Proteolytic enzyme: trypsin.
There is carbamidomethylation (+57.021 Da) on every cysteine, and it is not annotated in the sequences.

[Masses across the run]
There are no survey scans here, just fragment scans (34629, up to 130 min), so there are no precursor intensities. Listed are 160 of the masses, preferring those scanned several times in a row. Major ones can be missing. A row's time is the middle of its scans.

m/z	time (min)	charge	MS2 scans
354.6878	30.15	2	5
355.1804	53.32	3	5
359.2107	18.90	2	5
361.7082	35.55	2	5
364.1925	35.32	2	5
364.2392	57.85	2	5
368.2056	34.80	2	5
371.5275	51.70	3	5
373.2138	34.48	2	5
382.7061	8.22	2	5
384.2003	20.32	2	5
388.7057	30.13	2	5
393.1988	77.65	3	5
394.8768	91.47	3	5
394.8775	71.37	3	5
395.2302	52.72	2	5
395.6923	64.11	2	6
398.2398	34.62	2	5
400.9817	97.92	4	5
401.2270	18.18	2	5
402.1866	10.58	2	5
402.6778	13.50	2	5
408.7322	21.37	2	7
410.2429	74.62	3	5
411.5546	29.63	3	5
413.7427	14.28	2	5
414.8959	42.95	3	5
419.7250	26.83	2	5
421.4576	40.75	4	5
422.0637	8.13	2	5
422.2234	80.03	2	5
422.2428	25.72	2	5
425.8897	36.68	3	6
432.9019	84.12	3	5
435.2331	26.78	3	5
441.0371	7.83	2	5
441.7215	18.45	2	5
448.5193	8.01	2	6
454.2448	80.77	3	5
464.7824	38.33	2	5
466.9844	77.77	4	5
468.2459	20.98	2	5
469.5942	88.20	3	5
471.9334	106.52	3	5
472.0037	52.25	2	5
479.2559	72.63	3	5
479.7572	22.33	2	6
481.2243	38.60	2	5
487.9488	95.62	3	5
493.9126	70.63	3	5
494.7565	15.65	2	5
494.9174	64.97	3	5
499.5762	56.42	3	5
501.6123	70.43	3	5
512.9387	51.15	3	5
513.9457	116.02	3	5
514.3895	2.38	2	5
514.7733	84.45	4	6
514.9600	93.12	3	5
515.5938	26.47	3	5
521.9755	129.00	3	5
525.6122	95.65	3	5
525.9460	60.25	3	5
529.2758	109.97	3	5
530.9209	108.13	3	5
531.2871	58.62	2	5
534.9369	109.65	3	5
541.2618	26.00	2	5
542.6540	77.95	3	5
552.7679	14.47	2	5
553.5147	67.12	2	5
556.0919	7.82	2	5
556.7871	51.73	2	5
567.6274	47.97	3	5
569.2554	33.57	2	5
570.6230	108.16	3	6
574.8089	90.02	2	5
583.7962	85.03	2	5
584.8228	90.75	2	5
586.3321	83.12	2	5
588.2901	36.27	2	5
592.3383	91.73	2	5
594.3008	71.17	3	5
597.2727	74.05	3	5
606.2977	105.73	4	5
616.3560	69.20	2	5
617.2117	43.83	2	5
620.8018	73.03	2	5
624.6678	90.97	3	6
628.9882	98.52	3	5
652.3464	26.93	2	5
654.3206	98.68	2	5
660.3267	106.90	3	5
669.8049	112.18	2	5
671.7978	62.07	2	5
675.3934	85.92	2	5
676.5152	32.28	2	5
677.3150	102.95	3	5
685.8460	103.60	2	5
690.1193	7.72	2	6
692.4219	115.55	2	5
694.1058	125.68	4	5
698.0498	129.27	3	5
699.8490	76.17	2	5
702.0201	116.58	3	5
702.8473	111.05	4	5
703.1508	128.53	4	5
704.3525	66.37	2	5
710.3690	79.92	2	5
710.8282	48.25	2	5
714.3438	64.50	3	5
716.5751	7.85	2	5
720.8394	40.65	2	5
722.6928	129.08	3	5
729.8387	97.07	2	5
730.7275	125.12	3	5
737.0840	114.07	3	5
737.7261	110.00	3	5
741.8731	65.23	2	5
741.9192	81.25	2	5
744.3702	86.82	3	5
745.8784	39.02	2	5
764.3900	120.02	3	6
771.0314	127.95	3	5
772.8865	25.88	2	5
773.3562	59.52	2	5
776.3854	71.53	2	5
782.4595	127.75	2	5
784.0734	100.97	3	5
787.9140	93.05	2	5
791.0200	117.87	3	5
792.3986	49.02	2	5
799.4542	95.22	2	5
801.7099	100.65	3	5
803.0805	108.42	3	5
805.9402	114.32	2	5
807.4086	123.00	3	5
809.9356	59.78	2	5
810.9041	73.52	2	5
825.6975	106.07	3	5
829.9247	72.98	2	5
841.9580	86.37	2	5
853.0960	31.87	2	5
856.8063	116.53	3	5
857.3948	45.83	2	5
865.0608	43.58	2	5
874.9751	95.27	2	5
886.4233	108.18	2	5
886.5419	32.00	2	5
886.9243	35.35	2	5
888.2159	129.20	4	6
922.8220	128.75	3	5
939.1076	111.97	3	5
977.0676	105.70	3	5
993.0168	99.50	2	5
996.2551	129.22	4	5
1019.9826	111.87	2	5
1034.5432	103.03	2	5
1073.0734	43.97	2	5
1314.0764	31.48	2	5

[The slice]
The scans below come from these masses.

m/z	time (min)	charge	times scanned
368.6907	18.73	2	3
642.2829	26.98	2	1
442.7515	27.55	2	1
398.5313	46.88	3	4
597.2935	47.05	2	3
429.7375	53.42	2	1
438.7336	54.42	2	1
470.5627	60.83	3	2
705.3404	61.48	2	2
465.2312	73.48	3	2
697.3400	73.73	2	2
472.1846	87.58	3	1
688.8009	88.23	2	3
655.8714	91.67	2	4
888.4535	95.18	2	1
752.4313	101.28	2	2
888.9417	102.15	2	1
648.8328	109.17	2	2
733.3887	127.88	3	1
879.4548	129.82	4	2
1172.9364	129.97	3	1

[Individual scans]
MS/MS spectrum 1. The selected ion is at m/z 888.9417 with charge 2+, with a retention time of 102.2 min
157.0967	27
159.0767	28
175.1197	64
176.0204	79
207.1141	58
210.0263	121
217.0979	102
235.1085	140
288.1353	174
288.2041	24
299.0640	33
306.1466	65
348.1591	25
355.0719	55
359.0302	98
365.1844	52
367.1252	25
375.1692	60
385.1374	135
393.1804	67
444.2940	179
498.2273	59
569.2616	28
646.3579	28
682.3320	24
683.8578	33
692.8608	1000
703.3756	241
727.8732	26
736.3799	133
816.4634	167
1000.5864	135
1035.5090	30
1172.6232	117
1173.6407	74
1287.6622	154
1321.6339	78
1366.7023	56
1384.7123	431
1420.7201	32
Peptide matches:
- FSASPN(deam)GDIALGSDGVLR (99%)
Fragment matches: 157.0967 [internal GV] | 159.0767 [internal SA] | 175.1197 [y1] | 207.1141 [a2] | 217.0979 [b2-H2O] | 235.1085 [b2] | 288.1353 [b3-H2O] | 288.2041 [y2] | 306.1466 [b3] | 365.1844 [a4] | 375.1692 [b4-H2O] | 385.1374 [internal PN(deam)GD] | 393.1804 [b4] | 444.2940 [y4] | 569.2616 [internal PN(deam)GDIA] | 646.3579 [y6] | 683.8578 [y14-H2O++] | 692.8608 [y14++] | 703.3756 [y7] | 727.8732 [y15-NH3++] | 736.3799 [y15++] | 816.4634 [y8] | 1000.5864 [y10] | 1172.6232 [y12] | 1287.6622 [y13] | 1366.7023 [y14-H2O] | 1384.7123 [y14]

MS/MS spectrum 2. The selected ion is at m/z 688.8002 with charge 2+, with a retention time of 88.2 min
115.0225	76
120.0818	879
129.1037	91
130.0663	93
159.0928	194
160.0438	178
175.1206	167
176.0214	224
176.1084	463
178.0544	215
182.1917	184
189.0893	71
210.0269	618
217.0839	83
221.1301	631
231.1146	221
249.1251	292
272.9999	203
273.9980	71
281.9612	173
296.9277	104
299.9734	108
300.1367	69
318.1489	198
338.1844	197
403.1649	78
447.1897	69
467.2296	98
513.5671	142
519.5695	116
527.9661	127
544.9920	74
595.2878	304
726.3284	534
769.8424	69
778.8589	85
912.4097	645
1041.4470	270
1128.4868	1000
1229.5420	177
Peptide matches:
- FTSEWMQEYR (99%)
Fragment matches: 120.0818 [immonium F] | 159.0928 [immonium W] | 175.1206 [y1] | 189.0893 [internal TS] | 217.0839 [internal SE] | 221.1301 [a2] | 231.1146 [b2-H2O] | 249.1251 [b2] | 318.1489 [b3-H2O] | 338.1844 [y2] | 403.1649 [internal SEW] | 447.1897 [b4-H2O] | 467.2296 [y3] | 595.2878 [y4] | 726.3284 [y5] | 912.4097 [y6] | 1041.4470 [y7] | 1128.4868 [y8] | 1229.5420 [y9]

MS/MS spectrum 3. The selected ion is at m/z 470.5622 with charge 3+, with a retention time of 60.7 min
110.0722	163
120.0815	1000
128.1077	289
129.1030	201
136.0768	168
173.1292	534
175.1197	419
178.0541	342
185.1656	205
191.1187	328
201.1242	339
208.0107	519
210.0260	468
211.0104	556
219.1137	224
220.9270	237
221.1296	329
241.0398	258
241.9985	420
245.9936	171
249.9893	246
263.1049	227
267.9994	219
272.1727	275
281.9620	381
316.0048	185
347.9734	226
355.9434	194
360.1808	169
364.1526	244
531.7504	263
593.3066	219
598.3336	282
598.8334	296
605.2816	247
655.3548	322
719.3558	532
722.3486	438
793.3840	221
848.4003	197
Peptide matches:
- VTFDVEPDRM(ox)GK (90%)
Fragment matches: 120.0815 [immonium F] | 129.1030 [y1-H2O] | 173.1292 [a2] | 201.1242 [b2] | 360.1808 [y6++] | 364.1526 [internal TFD] | 531.7504 [y9++] | 605.2816 [y10++] | 655.3548 [y6-CH4SO] | 719.3558 [y6] | 848.4003 [y7]

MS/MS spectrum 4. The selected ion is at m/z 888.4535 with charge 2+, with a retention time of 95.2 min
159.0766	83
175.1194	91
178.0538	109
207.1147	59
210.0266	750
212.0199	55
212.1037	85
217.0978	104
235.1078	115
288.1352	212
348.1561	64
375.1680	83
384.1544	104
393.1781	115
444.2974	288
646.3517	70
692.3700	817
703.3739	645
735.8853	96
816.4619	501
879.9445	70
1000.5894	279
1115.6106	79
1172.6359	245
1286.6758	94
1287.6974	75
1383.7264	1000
Against scan 1, this peptide measures about 0.98 Da lighter. Shared peaks include scan 1's b4, y1, y4, y6, y7, y8, y10 and y12. Shifted by that mass, divided by the ion's charge: scan 1's y13 to 1286.6758, y14 to 1383.7264, y14++ to 692.3700, y15++ to 735.8853.
Peptide matches:
- FSASPNGDIALGSDGVLR (99%)
Fragment matches: 159.0766 [internal SA] | 175.1194 [y1] | 207.1147 [a2] | 212.1037 [internal PN] | 217.0978 [b2-H2O] | 235.1078 [b2] | 288.1352 [b3-H2O] | 375.1680 [b4-H2O] | 384.1544 [internal PNGD] | 393.1781 [b4] | 444.2974 [y4] | 646.3517 [y6] | 692.3700 [y14++] | 703.3739 [y7] | 735.8853 [y15++] | 816.4619 [y8] | 879.9445 [p-NH3++] | 1000.5894 [y10] | 1115.6106 [y11] | 1172.6359 [y12] | 1286.6758 [y13] | 1383.7264 [y14]

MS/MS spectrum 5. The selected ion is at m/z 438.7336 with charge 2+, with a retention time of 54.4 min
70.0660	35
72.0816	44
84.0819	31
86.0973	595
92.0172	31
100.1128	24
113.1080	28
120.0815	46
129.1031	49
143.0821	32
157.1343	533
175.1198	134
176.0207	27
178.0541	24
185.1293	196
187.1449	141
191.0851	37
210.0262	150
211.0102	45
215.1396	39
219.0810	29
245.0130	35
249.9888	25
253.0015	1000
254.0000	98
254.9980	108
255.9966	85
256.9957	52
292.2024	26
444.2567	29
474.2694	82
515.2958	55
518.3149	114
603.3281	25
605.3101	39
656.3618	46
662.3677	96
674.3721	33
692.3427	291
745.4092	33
Peptide matches:
- AISMAIDR (98%)
Fragment matches: 86.0973 [immonium L/I] | 157.1343 [a2] | 175.1198 [y1] | 185.1293 [b2] | 191.0851 [internal SM-CO] | 219.0810 [internal SM] | 474.2694 [y4] | 605.3101 [y5] | 692.3427 [y6]

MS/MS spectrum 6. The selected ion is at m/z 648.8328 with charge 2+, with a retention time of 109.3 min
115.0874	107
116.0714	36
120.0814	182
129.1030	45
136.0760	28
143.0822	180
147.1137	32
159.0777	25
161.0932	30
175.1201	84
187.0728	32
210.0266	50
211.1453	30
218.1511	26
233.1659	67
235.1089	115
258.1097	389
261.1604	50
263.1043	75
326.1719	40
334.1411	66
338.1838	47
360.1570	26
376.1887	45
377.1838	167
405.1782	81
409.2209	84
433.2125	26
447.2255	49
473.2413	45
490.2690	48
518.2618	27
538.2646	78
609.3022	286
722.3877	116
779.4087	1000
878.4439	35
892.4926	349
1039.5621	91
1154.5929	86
Peptide matches:
- AADFLGIAEAYR (99%)
Fragment matches: 115.0874 [a2] | 120.0814 [immonium F] | 136.0760 [immonium Y] | 143.0822 [b2] | 159.0777 [internal AD-CO] | 175.1201 [y1] | 187.0728 [internal AD] | 233.1659 [internal FL-CO] | 235.1089 [internal AY] | 258.1097 [b3] | 261.1604 [internal FL] | 263.1043 [internal DF] | 334.1411 [internal ADF] | 338.1838 [y2] | 376.1887 [internal DFL] | 377.1838 [a4] | 405.1782 [b4] | 409.2209 [y3] | 433.2125 [internal DFLG] | 447.2255 [internal ADFL] | 490.2690 [a5] | 518.2618 [b5] | 538.2646 [y4] | 609.3022 [y5] | 722.3877 [y6] | 779.4087 [y7] | 892.4926 [y8] | 1039.5621 [y9] | 1154.5929 [y10]

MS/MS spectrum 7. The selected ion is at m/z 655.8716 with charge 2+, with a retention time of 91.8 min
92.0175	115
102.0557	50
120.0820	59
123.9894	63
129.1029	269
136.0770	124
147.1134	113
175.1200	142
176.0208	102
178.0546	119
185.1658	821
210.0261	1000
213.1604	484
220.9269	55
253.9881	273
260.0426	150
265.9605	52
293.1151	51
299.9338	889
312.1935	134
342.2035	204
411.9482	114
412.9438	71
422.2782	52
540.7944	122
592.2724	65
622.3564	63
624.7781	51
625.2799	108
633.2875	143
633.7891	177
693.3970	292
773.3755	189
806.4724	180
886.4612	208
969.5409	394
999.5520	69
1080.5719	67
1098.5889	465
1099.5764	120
Peptide matches:
- LVEYLAAEFKK (99%)
Fragment matches: 102.0557 [immonium E] | 120.0820 [immonium F] | 129.1029 [y1-H2O] | 136.0770 [immonium Y] | 147.1134 [y1] | 185.1658 [a2] | 213.1604 [b2] | 293.1151 [internal EY] | 342.2035 [b3] | 422.2782 [y3] | 540.7944 [y9-H2O++] | 622.3564 [y5] | 693.3970 [y6] | 806.4724 [y7] | 969.5409 [y8] | 1080.5719 [y9-H2O] | 1098.5889 [y9]

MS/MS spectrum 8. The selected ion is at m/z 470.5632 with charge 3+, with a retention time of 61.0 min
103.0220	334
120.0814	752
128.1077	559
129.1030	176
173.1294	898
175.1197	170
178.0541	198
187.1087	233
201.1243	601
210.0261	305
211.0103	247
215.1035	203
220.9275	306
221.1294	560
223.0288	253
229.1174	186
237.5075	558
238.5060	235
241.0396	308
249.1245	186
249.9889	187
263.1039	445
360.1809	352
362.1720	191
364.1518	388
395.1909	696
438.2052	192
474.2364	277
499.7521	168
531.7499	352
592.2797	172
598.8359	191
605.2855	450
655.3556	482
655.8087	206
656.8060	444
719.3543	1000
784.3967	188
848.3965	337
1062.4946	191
The same precursor as scan 3 and at about the same time. Shared peaks include that scan's b2, y6, y6++, y7, y9++ and y10++.
Peptide matches:
- VTFDVEPDRM(ox)GK (99%)
Fragment matches: 120.0814 [immonium F] | 129.1030 [y1-H2O] | 173.1294 [a2] | 187.1087 [y2-NH3] | 201.1243 [b2] | 360.1809 [y6++] | 362.1720 [internal FDV] | 364.1518 [internal TFD] | 474.2364 [y8++] | 499.7521 [y9-CH4SO++] | 531.7499 [y9++] | 605.2855 [y10++] | 655.3556 [y6-CH4SO] | 655.8087 [y11++] | 719.3543 [y6] | 784.3967 [y7-CH4SO] | 848.3965 [y7] | 1062.4946 [y9]

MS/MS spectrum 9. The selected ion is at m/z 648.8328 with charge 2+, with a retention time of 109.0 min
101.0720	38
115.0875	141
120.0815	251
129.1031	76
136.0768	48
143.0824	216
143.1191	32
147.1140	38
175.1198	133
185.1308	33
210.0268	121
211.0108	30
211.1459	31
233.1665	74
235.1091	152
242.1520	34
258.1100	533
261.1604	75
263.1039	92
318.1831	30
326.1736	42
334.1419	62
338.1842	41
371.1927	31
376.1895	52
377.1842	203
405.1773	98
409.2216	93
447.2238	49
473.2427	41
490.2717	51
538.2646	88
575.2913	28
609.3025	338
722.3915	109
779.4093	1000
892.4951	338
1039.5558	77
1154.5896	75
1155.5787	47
Same precursor as scan 6 and at about the same time. Recurring here: that scan's y3, y4, y5, y6, y7, y8, y9 and y10.
Peptide matches:
- AADFLGIAEAYR (99%)
Fragment matches: 115.0875 [a2] | 120.0815 [immonium F] | 136.0768 [immonium Y] | 143.0824 [b2] | 175.1198 [y1] | 185.1308 [internal IA] | 233.1665 [internal FL-CO] | 235.1091 [internal AY] | 242.1520 [internal GIA] | 258.1100 [b3] | 261.1604 [internal FL] | 263.1039 [internal DF] | 318.1831 [internal FLG] | 334.1419 [internal ADF] | 338.1842 [y2] | 371.1927 [internal GIAE] | 376.1895 [internal DFL] | 377.1842 [a4] | 405.1773 [b4] | 409.2216 [y3] | 447.2238 [internal ADFL] | 538.2646 [y4] | 575.2913 [b6] | 609.3025 [y5] | 722.3915 [y6] | 779.4093 [y7] | 892.4951 [y8] | 1039.5558 [y9] | 1154.5896 [y10]

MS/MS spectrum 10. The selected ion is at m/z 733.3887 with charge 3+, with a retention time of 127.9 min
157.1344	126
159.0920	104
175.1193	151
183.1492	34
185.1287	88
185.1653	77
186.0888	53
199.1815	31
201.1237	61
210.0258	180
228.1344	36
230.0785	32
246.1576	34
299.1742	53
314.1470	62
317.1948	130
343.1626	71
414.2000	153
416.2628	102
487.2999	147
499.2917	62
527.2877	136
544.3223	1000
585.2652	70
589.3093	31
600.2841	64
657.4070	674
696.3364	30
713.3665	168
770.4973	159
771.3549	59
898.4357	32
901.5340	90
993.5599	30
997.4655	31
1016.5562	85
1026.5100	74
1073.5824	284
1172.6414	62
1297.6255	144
Peptide matches: not identified

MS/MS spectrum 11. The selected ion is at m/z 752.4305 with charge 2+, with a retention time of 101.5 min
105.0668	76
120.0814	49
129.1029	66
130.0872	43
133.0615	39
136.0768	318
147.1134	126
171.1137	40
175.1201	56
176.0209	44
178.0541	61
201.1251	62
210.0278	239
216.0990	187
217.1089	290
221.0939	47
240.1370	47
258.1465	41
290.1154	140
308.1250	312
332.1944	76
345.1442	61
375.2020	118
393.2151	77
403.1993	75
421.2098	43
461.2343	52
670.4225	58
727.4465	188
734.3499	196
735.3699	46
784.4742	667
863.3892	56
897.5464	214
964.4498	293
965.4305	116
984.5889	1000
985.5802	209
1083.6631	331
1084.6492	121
Peptide matches:
- YGSLVSLGGPVVLSR (99%)
Fragment matches: 136.0768 [immonium Y] | 171.1137 [internal LG] | 175.1201 [y1] | 201.1251 [internal SL] | 221.0939 [b2] | 240.1370 [internal GSL-H2O] | 258.1465 [internal GSL] | 290.1154 [b3-H2O] | 308.1250 [b3] | 393.2151 [a4] | 403.1993 [b4-H2O] | 421.2098 [b4] | 670.4225 [y6] | 727.4465 [y7] | 784.4742 [y8] | 897.5464 [y9] | 984.5889 [y10] | 1083.6631 [y11]

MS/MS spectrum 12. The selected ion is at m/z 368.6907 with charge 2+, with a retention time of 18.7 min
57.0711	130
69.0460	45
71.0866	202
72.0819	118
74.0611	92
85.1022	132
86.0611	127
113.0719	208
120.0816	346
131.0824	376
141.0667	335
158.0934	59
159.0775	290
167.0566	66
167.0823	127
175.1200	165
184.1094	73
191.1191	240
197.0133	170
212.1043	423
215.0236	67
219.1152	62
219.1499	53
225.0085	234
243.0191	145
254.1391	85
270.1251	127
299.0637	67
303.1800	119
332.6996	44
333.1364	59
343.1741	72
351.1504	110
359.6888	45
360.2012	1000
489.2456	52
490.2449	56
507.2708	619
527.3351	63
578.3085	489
Peptide matches:
- GTAFGGAR (99%)
Fragment matches: 74.0611 [immonium T] | 120.0816 [immonium F] | 131.0824 [a2] | 141.0667 [b2-H2O] | 158.0934 [y1-NH3] | 159.0775 [b2] | 175.1200 [y1] | 191.1191 [internal AF-CO] | 212.1043 [b3-H2O] | 219.1152 [internal AF] | 254.1391 [y5++] | 303.1800 [y3] | 343.1741 [y4-NH3] | 359.6888 [p-H2O++] | 360.2012 [y4] | 490.2449 [y5-NH3] | 507.2708 [y5] | 578.3085 [y6]

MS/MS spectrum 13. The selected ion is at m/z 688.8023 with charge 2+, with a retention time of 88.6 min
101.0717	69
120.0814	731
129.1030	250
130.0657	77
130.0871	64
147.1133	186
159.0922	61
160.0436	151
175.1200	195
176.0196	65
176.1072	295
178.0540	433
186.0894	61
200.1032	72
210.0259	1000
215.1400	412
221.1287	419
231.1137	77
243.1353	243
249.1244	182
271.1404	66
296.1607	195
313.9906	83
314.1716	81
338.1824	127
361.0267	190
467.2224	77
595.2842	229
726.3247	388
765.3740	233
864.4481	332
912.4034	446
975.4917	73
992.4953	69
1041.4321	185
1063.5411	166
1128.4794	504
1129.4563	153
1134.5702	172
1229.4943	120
The same precursor as scan 2 and at about the same time. Recurring here: scan 2's b2, y1, y2, y3, y4, y5, y6 and y8.
Peptide matches:
- FTSEWMQEYR (99%)
Fragment matches: 101.0717 [immonium Q] | 120.0814 [immonium F] | 159.0922 [immonium W] | 175.1200 [y1] | 221.1287 [a2] | 231.1137 [b2-H2O] | 249.1244 [b2] | 338.1824 [y2] | 467.2224 [y3] | 595.2842 [y4] | 726.3247 [y5] | 912.4034 [y6] | 1128.4794 [y8]
Likely also present: ELAAQVEENFVK (2+), giving 147.1133 [y1] | 243.1353 [b2] | 314.1716 [b3] | 765.3740 [y6] | 864.4481 [y7] | 1063.5411 [y9]

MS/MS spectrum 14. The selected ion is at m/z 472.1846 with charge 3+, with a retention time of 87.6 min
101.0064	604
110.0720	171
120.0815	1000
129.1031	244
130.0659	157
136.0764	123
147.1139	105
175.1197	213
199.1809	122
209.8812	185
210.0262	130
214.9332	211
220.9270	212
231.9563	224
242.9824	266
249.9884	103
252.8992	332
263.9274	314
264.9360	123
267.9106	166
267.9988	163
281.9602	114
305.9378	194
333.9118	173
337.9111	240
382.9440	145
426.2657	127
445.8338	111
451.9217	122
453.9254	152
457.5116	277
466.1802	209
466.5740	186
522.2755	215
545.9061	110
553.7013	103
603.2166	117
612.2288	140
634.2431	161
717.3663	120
Peptide matches: no peptide assigned

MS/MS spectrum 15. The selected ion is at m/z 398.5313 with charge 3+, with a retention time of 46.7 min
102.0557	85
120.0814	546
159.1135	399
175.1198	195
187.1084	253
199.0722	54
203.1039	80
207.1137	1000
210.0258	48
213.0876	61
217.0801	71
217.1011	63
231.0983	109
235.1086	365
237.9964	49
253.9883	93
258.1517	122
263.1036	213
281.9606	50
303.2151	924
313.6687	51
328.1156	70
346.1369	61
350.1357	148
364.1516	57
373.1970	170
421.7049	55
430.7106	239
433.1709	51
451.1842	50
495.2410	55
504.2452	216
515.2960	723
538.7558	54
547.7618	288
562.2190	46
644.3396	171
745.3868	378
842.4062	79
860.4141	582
Peptide matches:
- VSFDTEPDKR (99%)
Fragment matches: 102.0557 [immonium E] | 120.0814 [immonium F] | 159.1135 [a2] | 175.1198 [y1] | 187.1084 [b2] | 203.1039 [internal TE-CO] | 207.1137 [internal SF-CO] | 213.0876 [internal PD] | 231.0983 [internal TE] | 235.1086 [internal SF] | 258.1517 [y4++] | 263.1036 [internal FD] | 303.2151 [y2] | 313.6687 [y5-H2O++] | 350.1357 [internal SFD] | 364.1516 [internal FDT] | 373.1970 [y6++] | 421.7049 [y7-H2O++] | 430.7106 [y7++] | 451.1842 [internal SFDT] | 495.2410 [y8-H2O++] | 504.2452 [y8++] | 515.2960 [y4] | 538.7558 [y9-H2O++] | 547.7618 [y9++] | 644.3396 [y5] | 745.3868 [y6] | 842.4062 [y7-H2O] | 860.4141 [y7]

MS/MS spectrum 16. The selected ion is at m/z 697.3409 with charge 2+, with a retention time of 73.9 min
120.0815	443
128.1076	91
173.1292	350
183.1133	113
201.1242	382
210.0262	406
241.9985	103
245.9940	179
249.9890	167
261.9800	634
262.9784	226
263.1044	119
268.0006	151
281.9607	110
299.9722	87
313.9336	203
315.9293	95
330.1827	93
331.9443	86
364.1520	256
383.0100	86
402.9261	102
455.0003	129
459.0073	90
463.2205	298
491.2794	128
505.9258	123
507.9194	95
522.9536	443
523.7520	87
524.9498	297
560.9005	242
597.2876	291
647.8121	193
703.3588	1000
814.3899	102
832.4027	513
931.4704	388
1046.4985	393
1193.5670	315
Compared with scan 3, the neutral mass is about 16.00 Da lighter. Recurring here: that scan's b2. Shifted by that mass, divided by the ion's charge: scan 3's y6 to 703.3588, y7 to 832.4027, y9++ to 523.7520, y10++ to 597.2876.
Peptide matches:
- VTFDVEPDRMGK (99%)
Fragment matches: 120.0815 [immonium F] | 173.1292 [a2] | 183.1133 [b2-H2O] | 201.1242 [b2] | 263.1044 [internal FD] | 330.1827 [b3-H2O] | 364.1520 [internal TFD] | 463.2205 [b4] | 491.2794 [y4] | 523.7520 [y9++] | 597.2876 [y10++] | 647.8121 [y11++] | 703.3588 [y6] | 814.3899 [y7-H2O] | 832.4027 [y7] | 931.4704 [y8] | 1046.4985 [y9] | 1193.5670 [y10]

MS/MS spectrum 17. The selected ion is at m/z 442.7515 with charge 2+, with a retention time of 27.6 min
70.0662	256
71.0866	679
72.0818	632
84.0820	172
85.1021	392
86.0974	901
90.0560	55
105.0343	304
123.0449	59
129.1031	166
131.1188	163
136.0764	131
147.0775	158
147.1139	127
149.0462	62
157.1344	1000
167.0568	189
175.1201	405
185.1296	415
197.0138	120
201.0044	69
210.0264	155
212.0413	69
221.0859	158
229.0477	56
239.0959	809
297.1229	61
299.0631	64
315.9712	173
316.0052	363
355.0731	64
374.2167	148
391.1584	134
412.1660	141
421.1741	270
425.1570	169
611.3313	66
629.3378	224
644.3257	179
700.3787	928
Peptide matches:
- ALAARPSAGA (90%)
Fragment matches: 70.0662 [immonium P] | 86.0974 [immonium L/I] | 90.0560 [y1] | 147.0775 [y2] | 157.1344 [a2] | 185.1296 [b2] | 611.3313 [y7-H2O] | 629.3378 [y7] | 700.3787 [y8]

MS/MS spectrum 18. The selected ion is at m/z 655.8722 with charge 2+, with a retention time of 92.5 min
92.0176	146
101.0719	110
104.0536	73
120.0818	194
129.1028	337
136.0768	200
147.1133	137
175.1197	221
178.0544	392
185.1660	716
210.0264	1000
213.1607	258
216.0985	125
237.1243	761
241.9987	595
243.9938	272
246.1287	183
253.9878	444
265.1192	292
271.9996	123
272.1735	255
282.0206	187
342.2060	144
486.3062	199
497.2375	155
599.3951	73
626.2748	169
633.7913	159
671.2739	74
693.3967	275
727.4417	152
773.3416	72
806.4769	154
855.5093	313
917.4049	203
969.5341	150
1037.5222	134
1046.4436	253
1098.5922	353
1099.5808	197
The same precursor as scan 7. Shared peaks include scan 7's b2, b3, y1, y6, y7, y8 and y9.
Peptide matches:
- LVEYLAAEFKK (99%)
Fragment matches: 120.0818 [immonium F] | 129.1028 [y1-H2O] | 136.0768 [immonium Y] | 147.1133 [y1] | 185.1660 [a2] | 213.1607 [b2] | 342.2060 [b3] | 693.3967 [y6] | 806.4769 [y7] | 969.5341 [y8] | 1098.5922 [y9]

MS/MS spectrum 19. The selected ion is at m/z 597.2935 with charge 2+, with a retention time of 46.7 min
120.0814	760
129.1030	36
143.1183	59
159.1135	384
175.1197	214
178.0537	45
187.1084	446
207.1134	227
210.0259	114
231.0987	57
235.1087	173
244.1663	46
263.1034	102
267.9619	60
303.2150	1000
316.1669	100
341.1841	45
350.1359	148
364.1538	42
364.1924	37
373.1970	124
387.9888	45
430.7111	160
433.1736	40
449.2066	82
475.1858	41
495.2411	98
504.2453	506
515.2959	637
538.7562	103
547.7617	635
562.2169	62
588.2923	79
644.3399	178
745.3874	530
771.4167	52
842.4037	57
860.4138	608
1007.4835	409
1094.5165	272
The same neutral mass as scan 15, at another charge and at about the same time. The peaks in common include scan 15's y4, y5, y6, y6++, y7, y7++, y8++ and y9++.
Peptide matches:
- VSFDTEPDKR (99%)
Fragment matches: 120.0814 [immonium F] | 159.1135 [a2] | 175.1197 [y1] | 187.1084 [b2] | 207.1134 [internal SF-CO] | 231.0987 [internal TE] | 235.1087 [internal SF] | 263.1034 [internal FD] | 303.2150 [y2] | 316.1669 [b3-H2O] | 341.1841 [internal PDK] | 350.1359 [internal SFD] | 364.1538 [internal FDT] | 364.1924 [y6-H2O++] | 373.1970 [y6++] | 430.7111 [y7++] | 449.2066 [b4] | 495.2411 [y8-H2O++] | 504.2453 [y8++] | 515.2959 [y4] | 538.7562 [y9-H2O++] | 547.7617 [y9++] | 588.2923 [p-H2O++] | 644.3399 [y5] | 745.3874 [y6] | 842.4037 [y7-H2O] | 860.4138 [y7] | 1007.4835 [y8] | 1094.5165 [y9]

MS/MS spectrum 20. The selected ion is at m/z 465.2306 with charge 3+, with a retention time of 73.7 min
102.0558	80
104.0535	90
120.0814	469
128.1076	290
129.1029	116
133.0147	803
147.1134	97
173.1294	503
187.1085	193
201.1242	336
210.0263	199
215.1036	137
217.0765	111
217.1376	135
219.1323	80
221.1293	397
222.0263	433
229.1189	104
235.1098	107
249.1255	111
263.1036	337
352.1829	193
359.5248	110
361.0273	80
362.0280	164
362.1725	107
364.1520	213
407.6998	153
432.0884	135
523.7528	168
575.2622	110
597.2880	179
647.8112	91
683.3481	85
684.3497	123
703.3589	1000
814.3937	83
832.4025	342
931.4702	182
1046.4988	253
The same neutral mass as scan 16, at another charge and at about the same time. The peaks in common include that scan's b2, y6, y7, y8, y9, y9++, y10++ and y11++.
Peptide matches:
- VTFDVEPDRMGK (99%)
Fragment matches: 102.0558 [immonium E] | 104.0535 [immonium M] | 120.0814 [immonium F] | 129.1029 [y1-H2O] | 147.1134 [y1] | 173.1294 [a2] | 187.1085 [y2-NH3] | 201.1242 [b2] | 215.1036 [internal DV] | 221.1293 [internal TF-CO] | 229.1189 [internal VE] | 235.1098 [internal FD-CO] | 249.1255 [internal TF] | 263.1036 [internal FD] | 352.1829 [y6++] | 362.1725 [internal FDV] | 364.1520 [internal TFD] | 407.6998 [y7-H2O++] | 523.7528 [y9++] | 597.2880 [y10++] | 647.8112 [y11++] | 703.3589 [y6] | 814.3937 [y7-H2O] | 832.4025 [y7] | 931.4702 [y8] | 1046.4988 [y9]

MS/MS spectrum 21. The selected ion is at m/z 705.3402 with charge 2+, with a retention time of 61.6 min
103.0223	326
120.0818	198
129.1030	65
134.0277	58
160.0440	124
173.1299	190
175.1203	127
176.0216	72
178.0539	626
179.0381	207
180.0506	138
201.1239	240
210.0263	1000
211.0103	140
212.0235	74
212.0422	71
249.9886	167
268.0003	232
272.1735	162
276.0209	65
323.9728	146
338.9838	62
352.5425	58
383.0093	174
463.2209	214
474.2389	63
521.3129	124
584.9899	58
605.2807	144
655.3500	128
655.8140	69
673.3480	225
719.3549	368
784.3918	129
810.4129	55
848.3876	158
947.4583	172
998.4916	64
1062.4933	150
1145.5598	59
The same neutral mass as scan 3, in a different charge state. Shared peaks include scan 3's b2, y6, y7 and y10++.
Peptide matches:
- VTFDVEPDRM(ox)GK (99%)
Fragment matches: 120.0818 [immonium F] | 129.1030 [y1-H2O] | 173.1299 [a2] | 201.1239 [b2] | 463.2209 [b4] | 474.2389 [y8++] | 605.2807 [y10++] | 655.8140 [y11++] | 673.3480 [p-CH4SO++] | 719.3549 [y6] | 848.3876 [y7] | 947.4583 [y8] | 998.4916 [y9-CH4SO] | 1062.4933 [y9] | 1145.5598 [y10-CH4SO]

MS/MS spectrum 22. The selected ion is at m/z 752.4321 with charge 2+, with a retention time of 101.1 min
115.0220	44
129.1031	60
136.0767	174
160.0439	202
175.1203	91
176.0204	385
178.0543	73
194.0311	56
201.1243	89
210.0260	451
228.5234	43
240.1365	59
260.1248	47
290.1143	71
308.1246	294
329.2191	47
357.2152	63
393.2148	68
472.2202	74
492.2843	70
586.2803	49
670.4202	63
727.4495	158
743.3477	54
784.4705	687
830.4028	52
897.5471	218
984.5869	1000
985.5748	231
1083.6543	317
The same precursor as scan 11 and at about the same time. The peaks in common include scan 11's b3, y1, y6, y7, y8, y9, y10 and y11.
Peptide matches:
- YGSLVSLGGPVVLSR (99%)
Fragment matches: 136.0767 [immonium Y] | 175.1203 [y1] | 201.1243 [internal SL] | 290.1143 [b3-H2O] | 308.1246 [b3] | 357.2152 [internal GSLV] | 670.4202 [y6] | 727.4495 [y7] | 784.4705 [y8] | 897.5471 [y9] | 984.5869 [y10] | 1083.6543 [y11]

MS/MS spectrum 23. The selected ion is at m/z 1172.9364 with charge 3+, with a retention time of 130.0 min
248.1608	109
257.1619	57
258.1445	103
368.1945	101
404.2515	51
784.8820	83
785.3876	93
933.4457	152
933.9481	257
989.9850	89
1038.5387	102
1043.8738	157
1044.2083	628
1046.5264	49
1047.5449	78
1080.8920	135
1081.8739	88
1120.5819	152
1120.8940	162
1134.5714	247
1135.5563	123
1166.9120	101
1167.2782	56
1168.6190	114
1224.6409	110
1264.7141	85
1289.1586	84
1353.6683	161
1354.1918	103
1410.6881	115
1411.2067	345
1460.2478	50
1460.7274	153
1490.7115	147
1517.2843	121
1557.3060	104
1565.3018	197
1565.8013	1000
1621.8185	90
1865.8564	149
Peptide matches:
- GVTQPLVDEEIN(deam)KLLPAEYRDPEGNWFGVTK via the M+1 peak (90%)
Fragment matches: 248.1608 [y2] | 258.1445 [b3] | 368.1945 [b4-H2O] | 404.2515 [y4] | 784.8820 [y13++] | 785.3876 [y13++ 13C] | 933.4457 [y16++] | 933.9481 [y16++ 13C] | 989.9850 [y17++] | 1046.5264 [y18++] | 1047.5449 [b19-NH3++] | 1134.5714 [y10] | 1166.9120 [p-NH3+++] | 1224.6409 [y21++] | 1289.1586 [y22++] | 1353.6683 [y23++] | 1411.2067 [y24++] | 1460.7274 [y25++] | 1517.2843 [y26++] | 1557.3060 [y27-NH3++] | 1565.8013 [y27++] | 1865.8564 [y16]

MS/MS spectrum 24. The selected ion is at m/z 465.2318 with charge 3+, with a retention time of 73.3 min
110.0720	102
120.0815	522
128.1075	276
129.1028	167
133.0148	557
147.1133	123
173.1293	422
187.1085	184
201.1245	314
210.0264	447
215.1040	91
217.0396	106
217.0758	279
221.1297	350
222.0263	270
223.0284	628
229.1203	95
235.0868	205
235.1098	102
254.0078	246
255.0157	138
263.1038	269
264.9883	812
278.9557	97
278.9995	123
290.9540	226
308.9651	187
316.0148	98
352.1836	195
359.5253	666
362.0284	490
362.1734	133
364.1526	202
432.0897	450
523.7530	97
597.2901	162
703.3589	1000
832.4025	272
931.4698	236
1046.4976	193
The same precursor as scan 20 and at about the same time. Shared peaks include that scan's y1, y6, y6++, y7, y8, y9, y9++ and y10++.
Peptide matches:
- VTFDVEPDRMGK (99%)
Fragment matches: 120.0815 [immonium F] | 129.1028 [y1-H2O] | 147.1133 [y1] | 173.1293 [a2] | 187.1085 [y2-NH3] | 201.1245 [b2] | 352.1836 [y6++] | 362.1734 [internal FDV] | 364.1526 [internal TFD] | 523.7530 [y9++] | 597.2901 [y10++] | 703.3589 [y6] | 832.4025 [y7] | 931.4698 [y8] | 1046.4976 [y9]

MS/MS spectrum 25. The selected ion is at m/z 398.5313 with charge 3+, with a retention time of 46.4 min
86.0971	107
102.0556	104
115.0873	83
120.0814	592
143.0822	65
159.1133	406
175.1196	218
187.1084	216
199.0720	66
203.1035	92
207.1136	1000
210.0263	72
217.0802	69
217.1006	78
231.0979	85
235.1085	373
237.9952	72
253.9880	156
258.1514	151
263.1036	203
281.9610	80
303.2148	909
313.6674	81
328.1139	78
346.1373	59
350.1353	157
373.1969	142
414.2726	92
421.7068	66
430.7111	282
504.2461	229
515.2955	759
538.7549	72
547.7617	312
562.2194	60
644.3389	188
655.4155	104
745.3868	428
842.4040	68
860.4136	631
Same precursor as scan 15 and at about the same time. Recurring here: scan 15's y4++, y5, y6, y6++, y7, y7++, y8++ and y9++.
Peptide matches:
- VSFDTEPDKR (99%)
Fragment matches: 102.0556 [immonium E] | 120.0814 [immonium F] | 159.1133 [a2] | 175.1196 [y1] | 187.1084 [b2] | 203.1035 [internal TE-CO] | 207.1136 [internal SF-CO] | 231.0979 [internal TE] | 235.1085 [internal SF] | 258.1514 [y4++] | 263.1036 [internal FD] | 303.2148 [y2] | 313.6674 [y5-H2O++] | 350.1353 [internal SFD] | 373.1969 [y6++] | 421.7068 [y7-H2O++] | 430.7111 [y7++] | 504.2461 [y8++] | 515.2955 [y4] | 538.7549 [y9-H2O++] | 547.7617 [y9++] | 644.3389 [y5] | 745.3868 [y6] | 842.4040 [y7-H2O] | 860.4136 [y7]

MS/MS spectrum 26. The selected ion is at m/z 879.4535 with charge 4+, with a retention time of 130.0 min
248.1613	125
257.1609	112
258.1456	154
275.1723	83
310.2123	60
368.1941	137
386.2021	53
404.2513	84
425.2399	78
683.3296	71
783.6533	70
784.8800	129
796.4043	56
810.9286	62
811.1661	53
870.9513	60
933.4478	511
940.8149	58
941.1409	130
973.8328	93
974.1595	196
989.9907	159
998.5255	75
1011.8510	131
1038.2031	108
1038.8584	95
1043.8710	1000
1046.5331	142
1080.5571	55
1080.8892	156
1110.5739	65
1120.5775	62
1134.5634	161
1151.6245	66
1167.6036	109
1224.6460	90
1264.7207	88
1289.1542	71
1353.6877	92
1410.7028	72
Peptide matches:
- GVTQPLVDEEINKLLPAEYRDPEGNWFGVTK (90%)
Fragment matches: 248.1613 [y2] | 258.1456 [b3] | 310.2123 [internal PLV] | 368.1941 [b4-H2O] | 386.2021 [b4] | 404.2513 [y4] | 425.2399 [internal PLVD] | 683.3296 [internal PLVDEE] | 784.8800 [y13++] | 933.4478 [y16++] | 973.8328 [y25+++] | 974.1595 [y25+++ 13C] | 989.9907 [y17++] | 1043.8710 [y27+++] | 1046.5331 [y18++] | 1110.5739 [y19++] | 1134.5634 [y10] | 1167.6036 [y20++] | 1410.7028 [y24++]

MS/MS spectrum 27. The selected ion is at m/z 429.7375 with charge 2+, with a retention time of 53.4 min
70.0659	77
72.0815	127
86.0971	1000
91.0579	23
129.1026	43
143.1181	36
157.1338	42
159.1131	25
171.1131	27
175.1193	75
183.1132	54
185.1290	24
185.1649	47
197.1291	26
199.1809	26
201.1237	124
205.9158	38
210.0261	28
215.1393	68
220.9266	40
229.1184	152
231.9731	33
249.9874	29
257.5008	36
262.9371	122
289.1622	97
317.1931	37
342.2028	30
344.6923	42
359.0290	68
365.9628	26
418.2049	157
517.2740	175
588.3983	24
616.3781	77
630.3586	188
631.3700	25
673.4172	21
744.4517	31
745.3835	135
Peptide matches:
- LDLVENR (90%)
Fragment matches: 72.0815 [immonium V] | 86.0971 [immonium L/I] | 175.1193 [y1] | 201.1237 [a2] | 229.1184 [b2] | 289.1622 [y2] | 342.2028 [b3] | 418.2049 [y3] | 517.2740 [y4] | 630.3586 [y5] | 745.3835 [y6]

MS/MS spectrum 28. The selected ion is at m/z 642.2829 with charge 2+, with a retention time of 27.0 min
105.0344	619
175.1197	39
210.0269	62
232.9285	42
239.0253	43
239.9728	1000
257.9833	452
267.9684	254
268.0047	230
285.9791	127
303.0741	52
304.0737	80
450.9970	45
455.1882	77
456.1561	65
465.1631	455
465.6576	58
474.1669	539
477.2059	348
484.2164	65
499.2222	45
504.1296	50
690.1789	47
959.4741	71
Peptide matches: no reliable match

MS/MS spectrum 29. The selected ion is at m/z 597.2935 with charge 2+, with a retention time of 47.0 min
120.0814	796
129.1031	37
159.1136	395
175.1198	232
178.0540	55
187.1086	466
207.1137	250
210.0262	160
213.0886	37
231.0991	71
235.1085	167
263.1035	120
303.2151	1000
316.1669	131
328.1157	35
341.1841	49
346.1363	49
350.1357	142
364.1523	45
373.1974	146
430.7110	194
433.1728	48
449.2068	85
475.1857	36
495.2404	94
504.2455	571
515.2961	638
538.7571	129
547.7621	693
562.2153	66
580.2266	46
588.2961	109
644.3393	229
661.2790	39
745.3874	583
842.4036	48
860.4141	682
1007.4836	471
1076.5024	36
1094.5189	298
Same precursor as scan 19 and at about the same time. The peaks in common include that scan's y6, y6++, y7, y7++, y8, y8++, y9 and y9++.
Peptide matches:
- VSFDTEPDKR (99%)
Fragment matches: 120.0814 [immonium F] | 159.1136 [a2] | 175.1198 [y1] | 187.1086 [b2] | 207.1137 [internal SF-CO] | 213.0886 [internal PD] | 231.0991 [internal TE] | 235.1085 [internal SF] | 263.1035 [internal FD] | 303.2151 [y2] | 316.1669 [b3-H2O] | 341.1841 [internal PDK] | 350.1357 [internal SFD] | 364.1523 [internal FDT] | 373.1974 [y6++] | 430.7110 [y7++] | 449.2068 [b4] | 495.2404 [y8-H2O++] | 504.2455 [y8++] | 515.2961 [y4] | 538.7571 [y9-H2O++] | 547.7621 [y9++] | 588.2961 [p-H2O++] | 644.3393 [y5] | 745.3874 [y6] | 842.4036 [y7-H2O] | 860.4141 [y7] | 1007.4836 [y8] | 1076.5024 [y9-H2O] | 1094.5189 [y9]

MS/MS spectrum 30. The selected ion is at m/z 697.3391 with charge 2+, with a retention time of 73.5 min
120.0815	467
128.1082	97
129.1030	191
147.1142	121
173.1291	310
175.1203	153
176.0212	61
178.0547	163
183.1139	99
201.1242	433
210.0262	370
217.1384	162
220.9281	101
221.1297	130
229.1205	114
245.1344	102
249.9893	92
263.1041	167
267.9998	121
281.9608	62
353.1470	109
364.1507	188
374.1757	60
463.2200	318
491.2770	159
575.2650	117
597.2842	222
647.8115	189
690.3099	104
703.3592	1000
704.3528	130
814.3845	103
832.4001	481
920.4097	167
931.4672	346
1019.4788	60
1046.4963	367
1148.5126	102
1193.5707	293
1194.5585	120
The same precursor as scan 16 and at about the same time. The peaks in common include that scan's y4, y6, y7, y8, y9, y10, y10++ and y11++.
Peptide matches:
- VTFDVEPDRMGK (90%)
Fragment matches: 120.0815 [immonium F] | 129.1030 [y1-H2O] | 147.1142 [y1] | 173.1291 [a2] | 183.1139 [b2-H2O] | 201.1242 [b2] | 229.1205 [internal VE] | 263.1041 [internal FD] | 364.1507 [internal TFD] | 463.2200 [b4] | 491.2770 [y4] | 597.2842 [y10++] | 647.8115 [y11++] | 703.3592 [y6] | 814.3845 [y7-H2O] | 832.4001 [y7] | 931.4672 [y8] | 1046.4963 [y9] | 1193.5707 [y10]

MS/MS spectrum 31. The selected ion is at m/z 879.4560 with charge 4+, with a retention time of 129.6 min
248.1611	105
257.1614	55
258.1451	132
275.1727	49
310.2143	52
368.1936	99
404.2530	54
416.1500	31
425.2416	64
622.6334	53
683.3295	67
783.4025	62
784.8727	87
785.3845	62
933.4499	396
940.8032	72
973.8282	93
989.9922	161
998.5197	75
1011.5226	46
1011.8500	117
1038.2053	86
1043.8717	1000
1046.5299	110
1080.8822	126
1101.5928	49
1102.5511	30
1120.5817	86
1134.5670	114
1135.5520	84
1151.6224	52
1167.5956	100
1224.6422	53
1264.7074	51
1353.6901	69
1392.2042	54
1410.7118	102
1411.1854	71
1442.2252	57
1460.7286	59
The same precursor as scan 26 and at about the same time. Recurring here: that scan's y13++, y16++, y17++, y18++, y20++, y24++, y25+++ and y27+++.
Peptide matches:
- GVTQPLVDEEINKLLPAEYRDPEGNWFGVTK (90%)
Fragment matches: 248.1611 [y2] | 258.1451 [b3] | 310.2143 [internal PLV] | 368.1936 [b4-H2O] | 404.2530 [y4] | 425.2416 [internal PLVD] | 622.6334 [y16+++] | 683.3295 [internal PLVDEE] | 784.8727 [y13++] | 933.4499 [y16++] | 940.8032 [y24+++] | 973.8282 [y25+++] | 989.9922 [y17++] | 1011.5226 [y26+++] | 1011.8500 [y26+++ 13C] | 1043.8717 [y27+++] | 1046.5299 [y18++] | 1134.5670 [y10] | 1167.5956 [y20++] | 1410.7118 [y24++]

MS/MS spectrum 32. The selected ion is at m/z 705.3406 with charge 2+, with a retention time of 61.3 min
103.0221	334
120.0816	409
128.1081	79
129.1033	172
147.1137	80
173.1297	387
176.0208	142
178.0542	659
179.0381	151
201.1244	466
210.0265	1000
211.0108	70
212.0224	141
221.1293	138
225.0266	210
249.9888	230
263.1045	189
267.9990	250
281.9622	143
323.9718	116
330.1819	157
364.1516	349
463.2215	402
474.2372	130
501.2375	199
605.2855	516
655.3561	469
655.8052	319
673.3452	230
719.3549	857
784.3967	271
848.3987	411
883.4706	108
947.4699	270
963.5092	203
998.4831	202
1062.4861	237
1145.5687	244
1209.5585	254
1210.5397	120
The same precursor as scan 21 and at about the same time. Shared peaks include that scan's b4, y6, y7, y8, y8++, y9, y10++ and y11++.
Peptide matches:
- VTFDVEPDRM(ox)GK (99%)
Fragment matches: 120.0816 [immonium F] | 129.1033 [y1-H2O] | 147.1137 [y1] | 173.1297 [a2] | 201.1244 [b2] | 263.1045 [internal FD] | 330.1819 [b3-H2O] | 364.1516 [internal TFD] | 463.2215 [b4] | 474.2372 [y8++] | 605.2855 [y10++] | 655.3561 [y6-CH4SO] | 655.8052 [y11++] | 673.3452 [p-CH4SO++] | 719.3549 [y6] | 784.3967 [y7-CH4SO] | 848.3987 [y7] | 883.4706 [y8-CH4SO] | 947.4699 [y8] | 1062.4861 [y9] | 1145.5687 [y10-CH4SO] | 1209.5585 [y10]

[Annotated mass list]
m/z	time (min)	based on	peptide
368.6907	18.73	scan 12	GTAFGGAR
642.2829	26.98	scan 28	unknown
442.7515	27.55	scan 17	ALAARPSAGA
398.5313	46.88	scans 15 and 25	VSFDTEPDKR
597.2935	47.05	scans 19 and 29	VSFDTEPDKR
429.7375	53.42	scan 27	LDLVENR
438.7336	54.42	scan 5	AISMAIDR
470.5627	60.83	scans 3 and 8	VTFDVEPDRM(ox)GK
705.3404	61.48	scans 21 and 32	VTFDVEPDRM(ox)GK
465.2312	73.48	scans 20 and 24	VTFDVEPDRMGK
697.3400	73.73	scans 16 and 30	VTFDVEPDRMGK
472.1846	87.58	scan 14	unknown
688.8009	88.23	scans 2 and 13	FTSEWMQEYR
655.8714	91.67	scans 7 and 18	LVEYLAAEFKK
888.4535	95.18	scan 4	FSASPNGDIALGSDGVLR
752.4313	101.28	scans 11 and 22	YGSLVSLGGPVVLSR
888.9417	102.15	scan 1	FSASPN(deam)GDIALGSDGVLR
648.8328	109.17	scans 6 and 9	AADFLGIAEAYR
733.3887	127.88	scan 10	unknown
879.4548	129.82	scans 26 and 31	GVTQPLVDEEINKLLPAEYRDPEGNWFGVTK
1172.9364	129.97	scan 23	GVTQPLVDEEIN(deam)KLLPAEYRDPEGNWFGVTK via the M+1 peak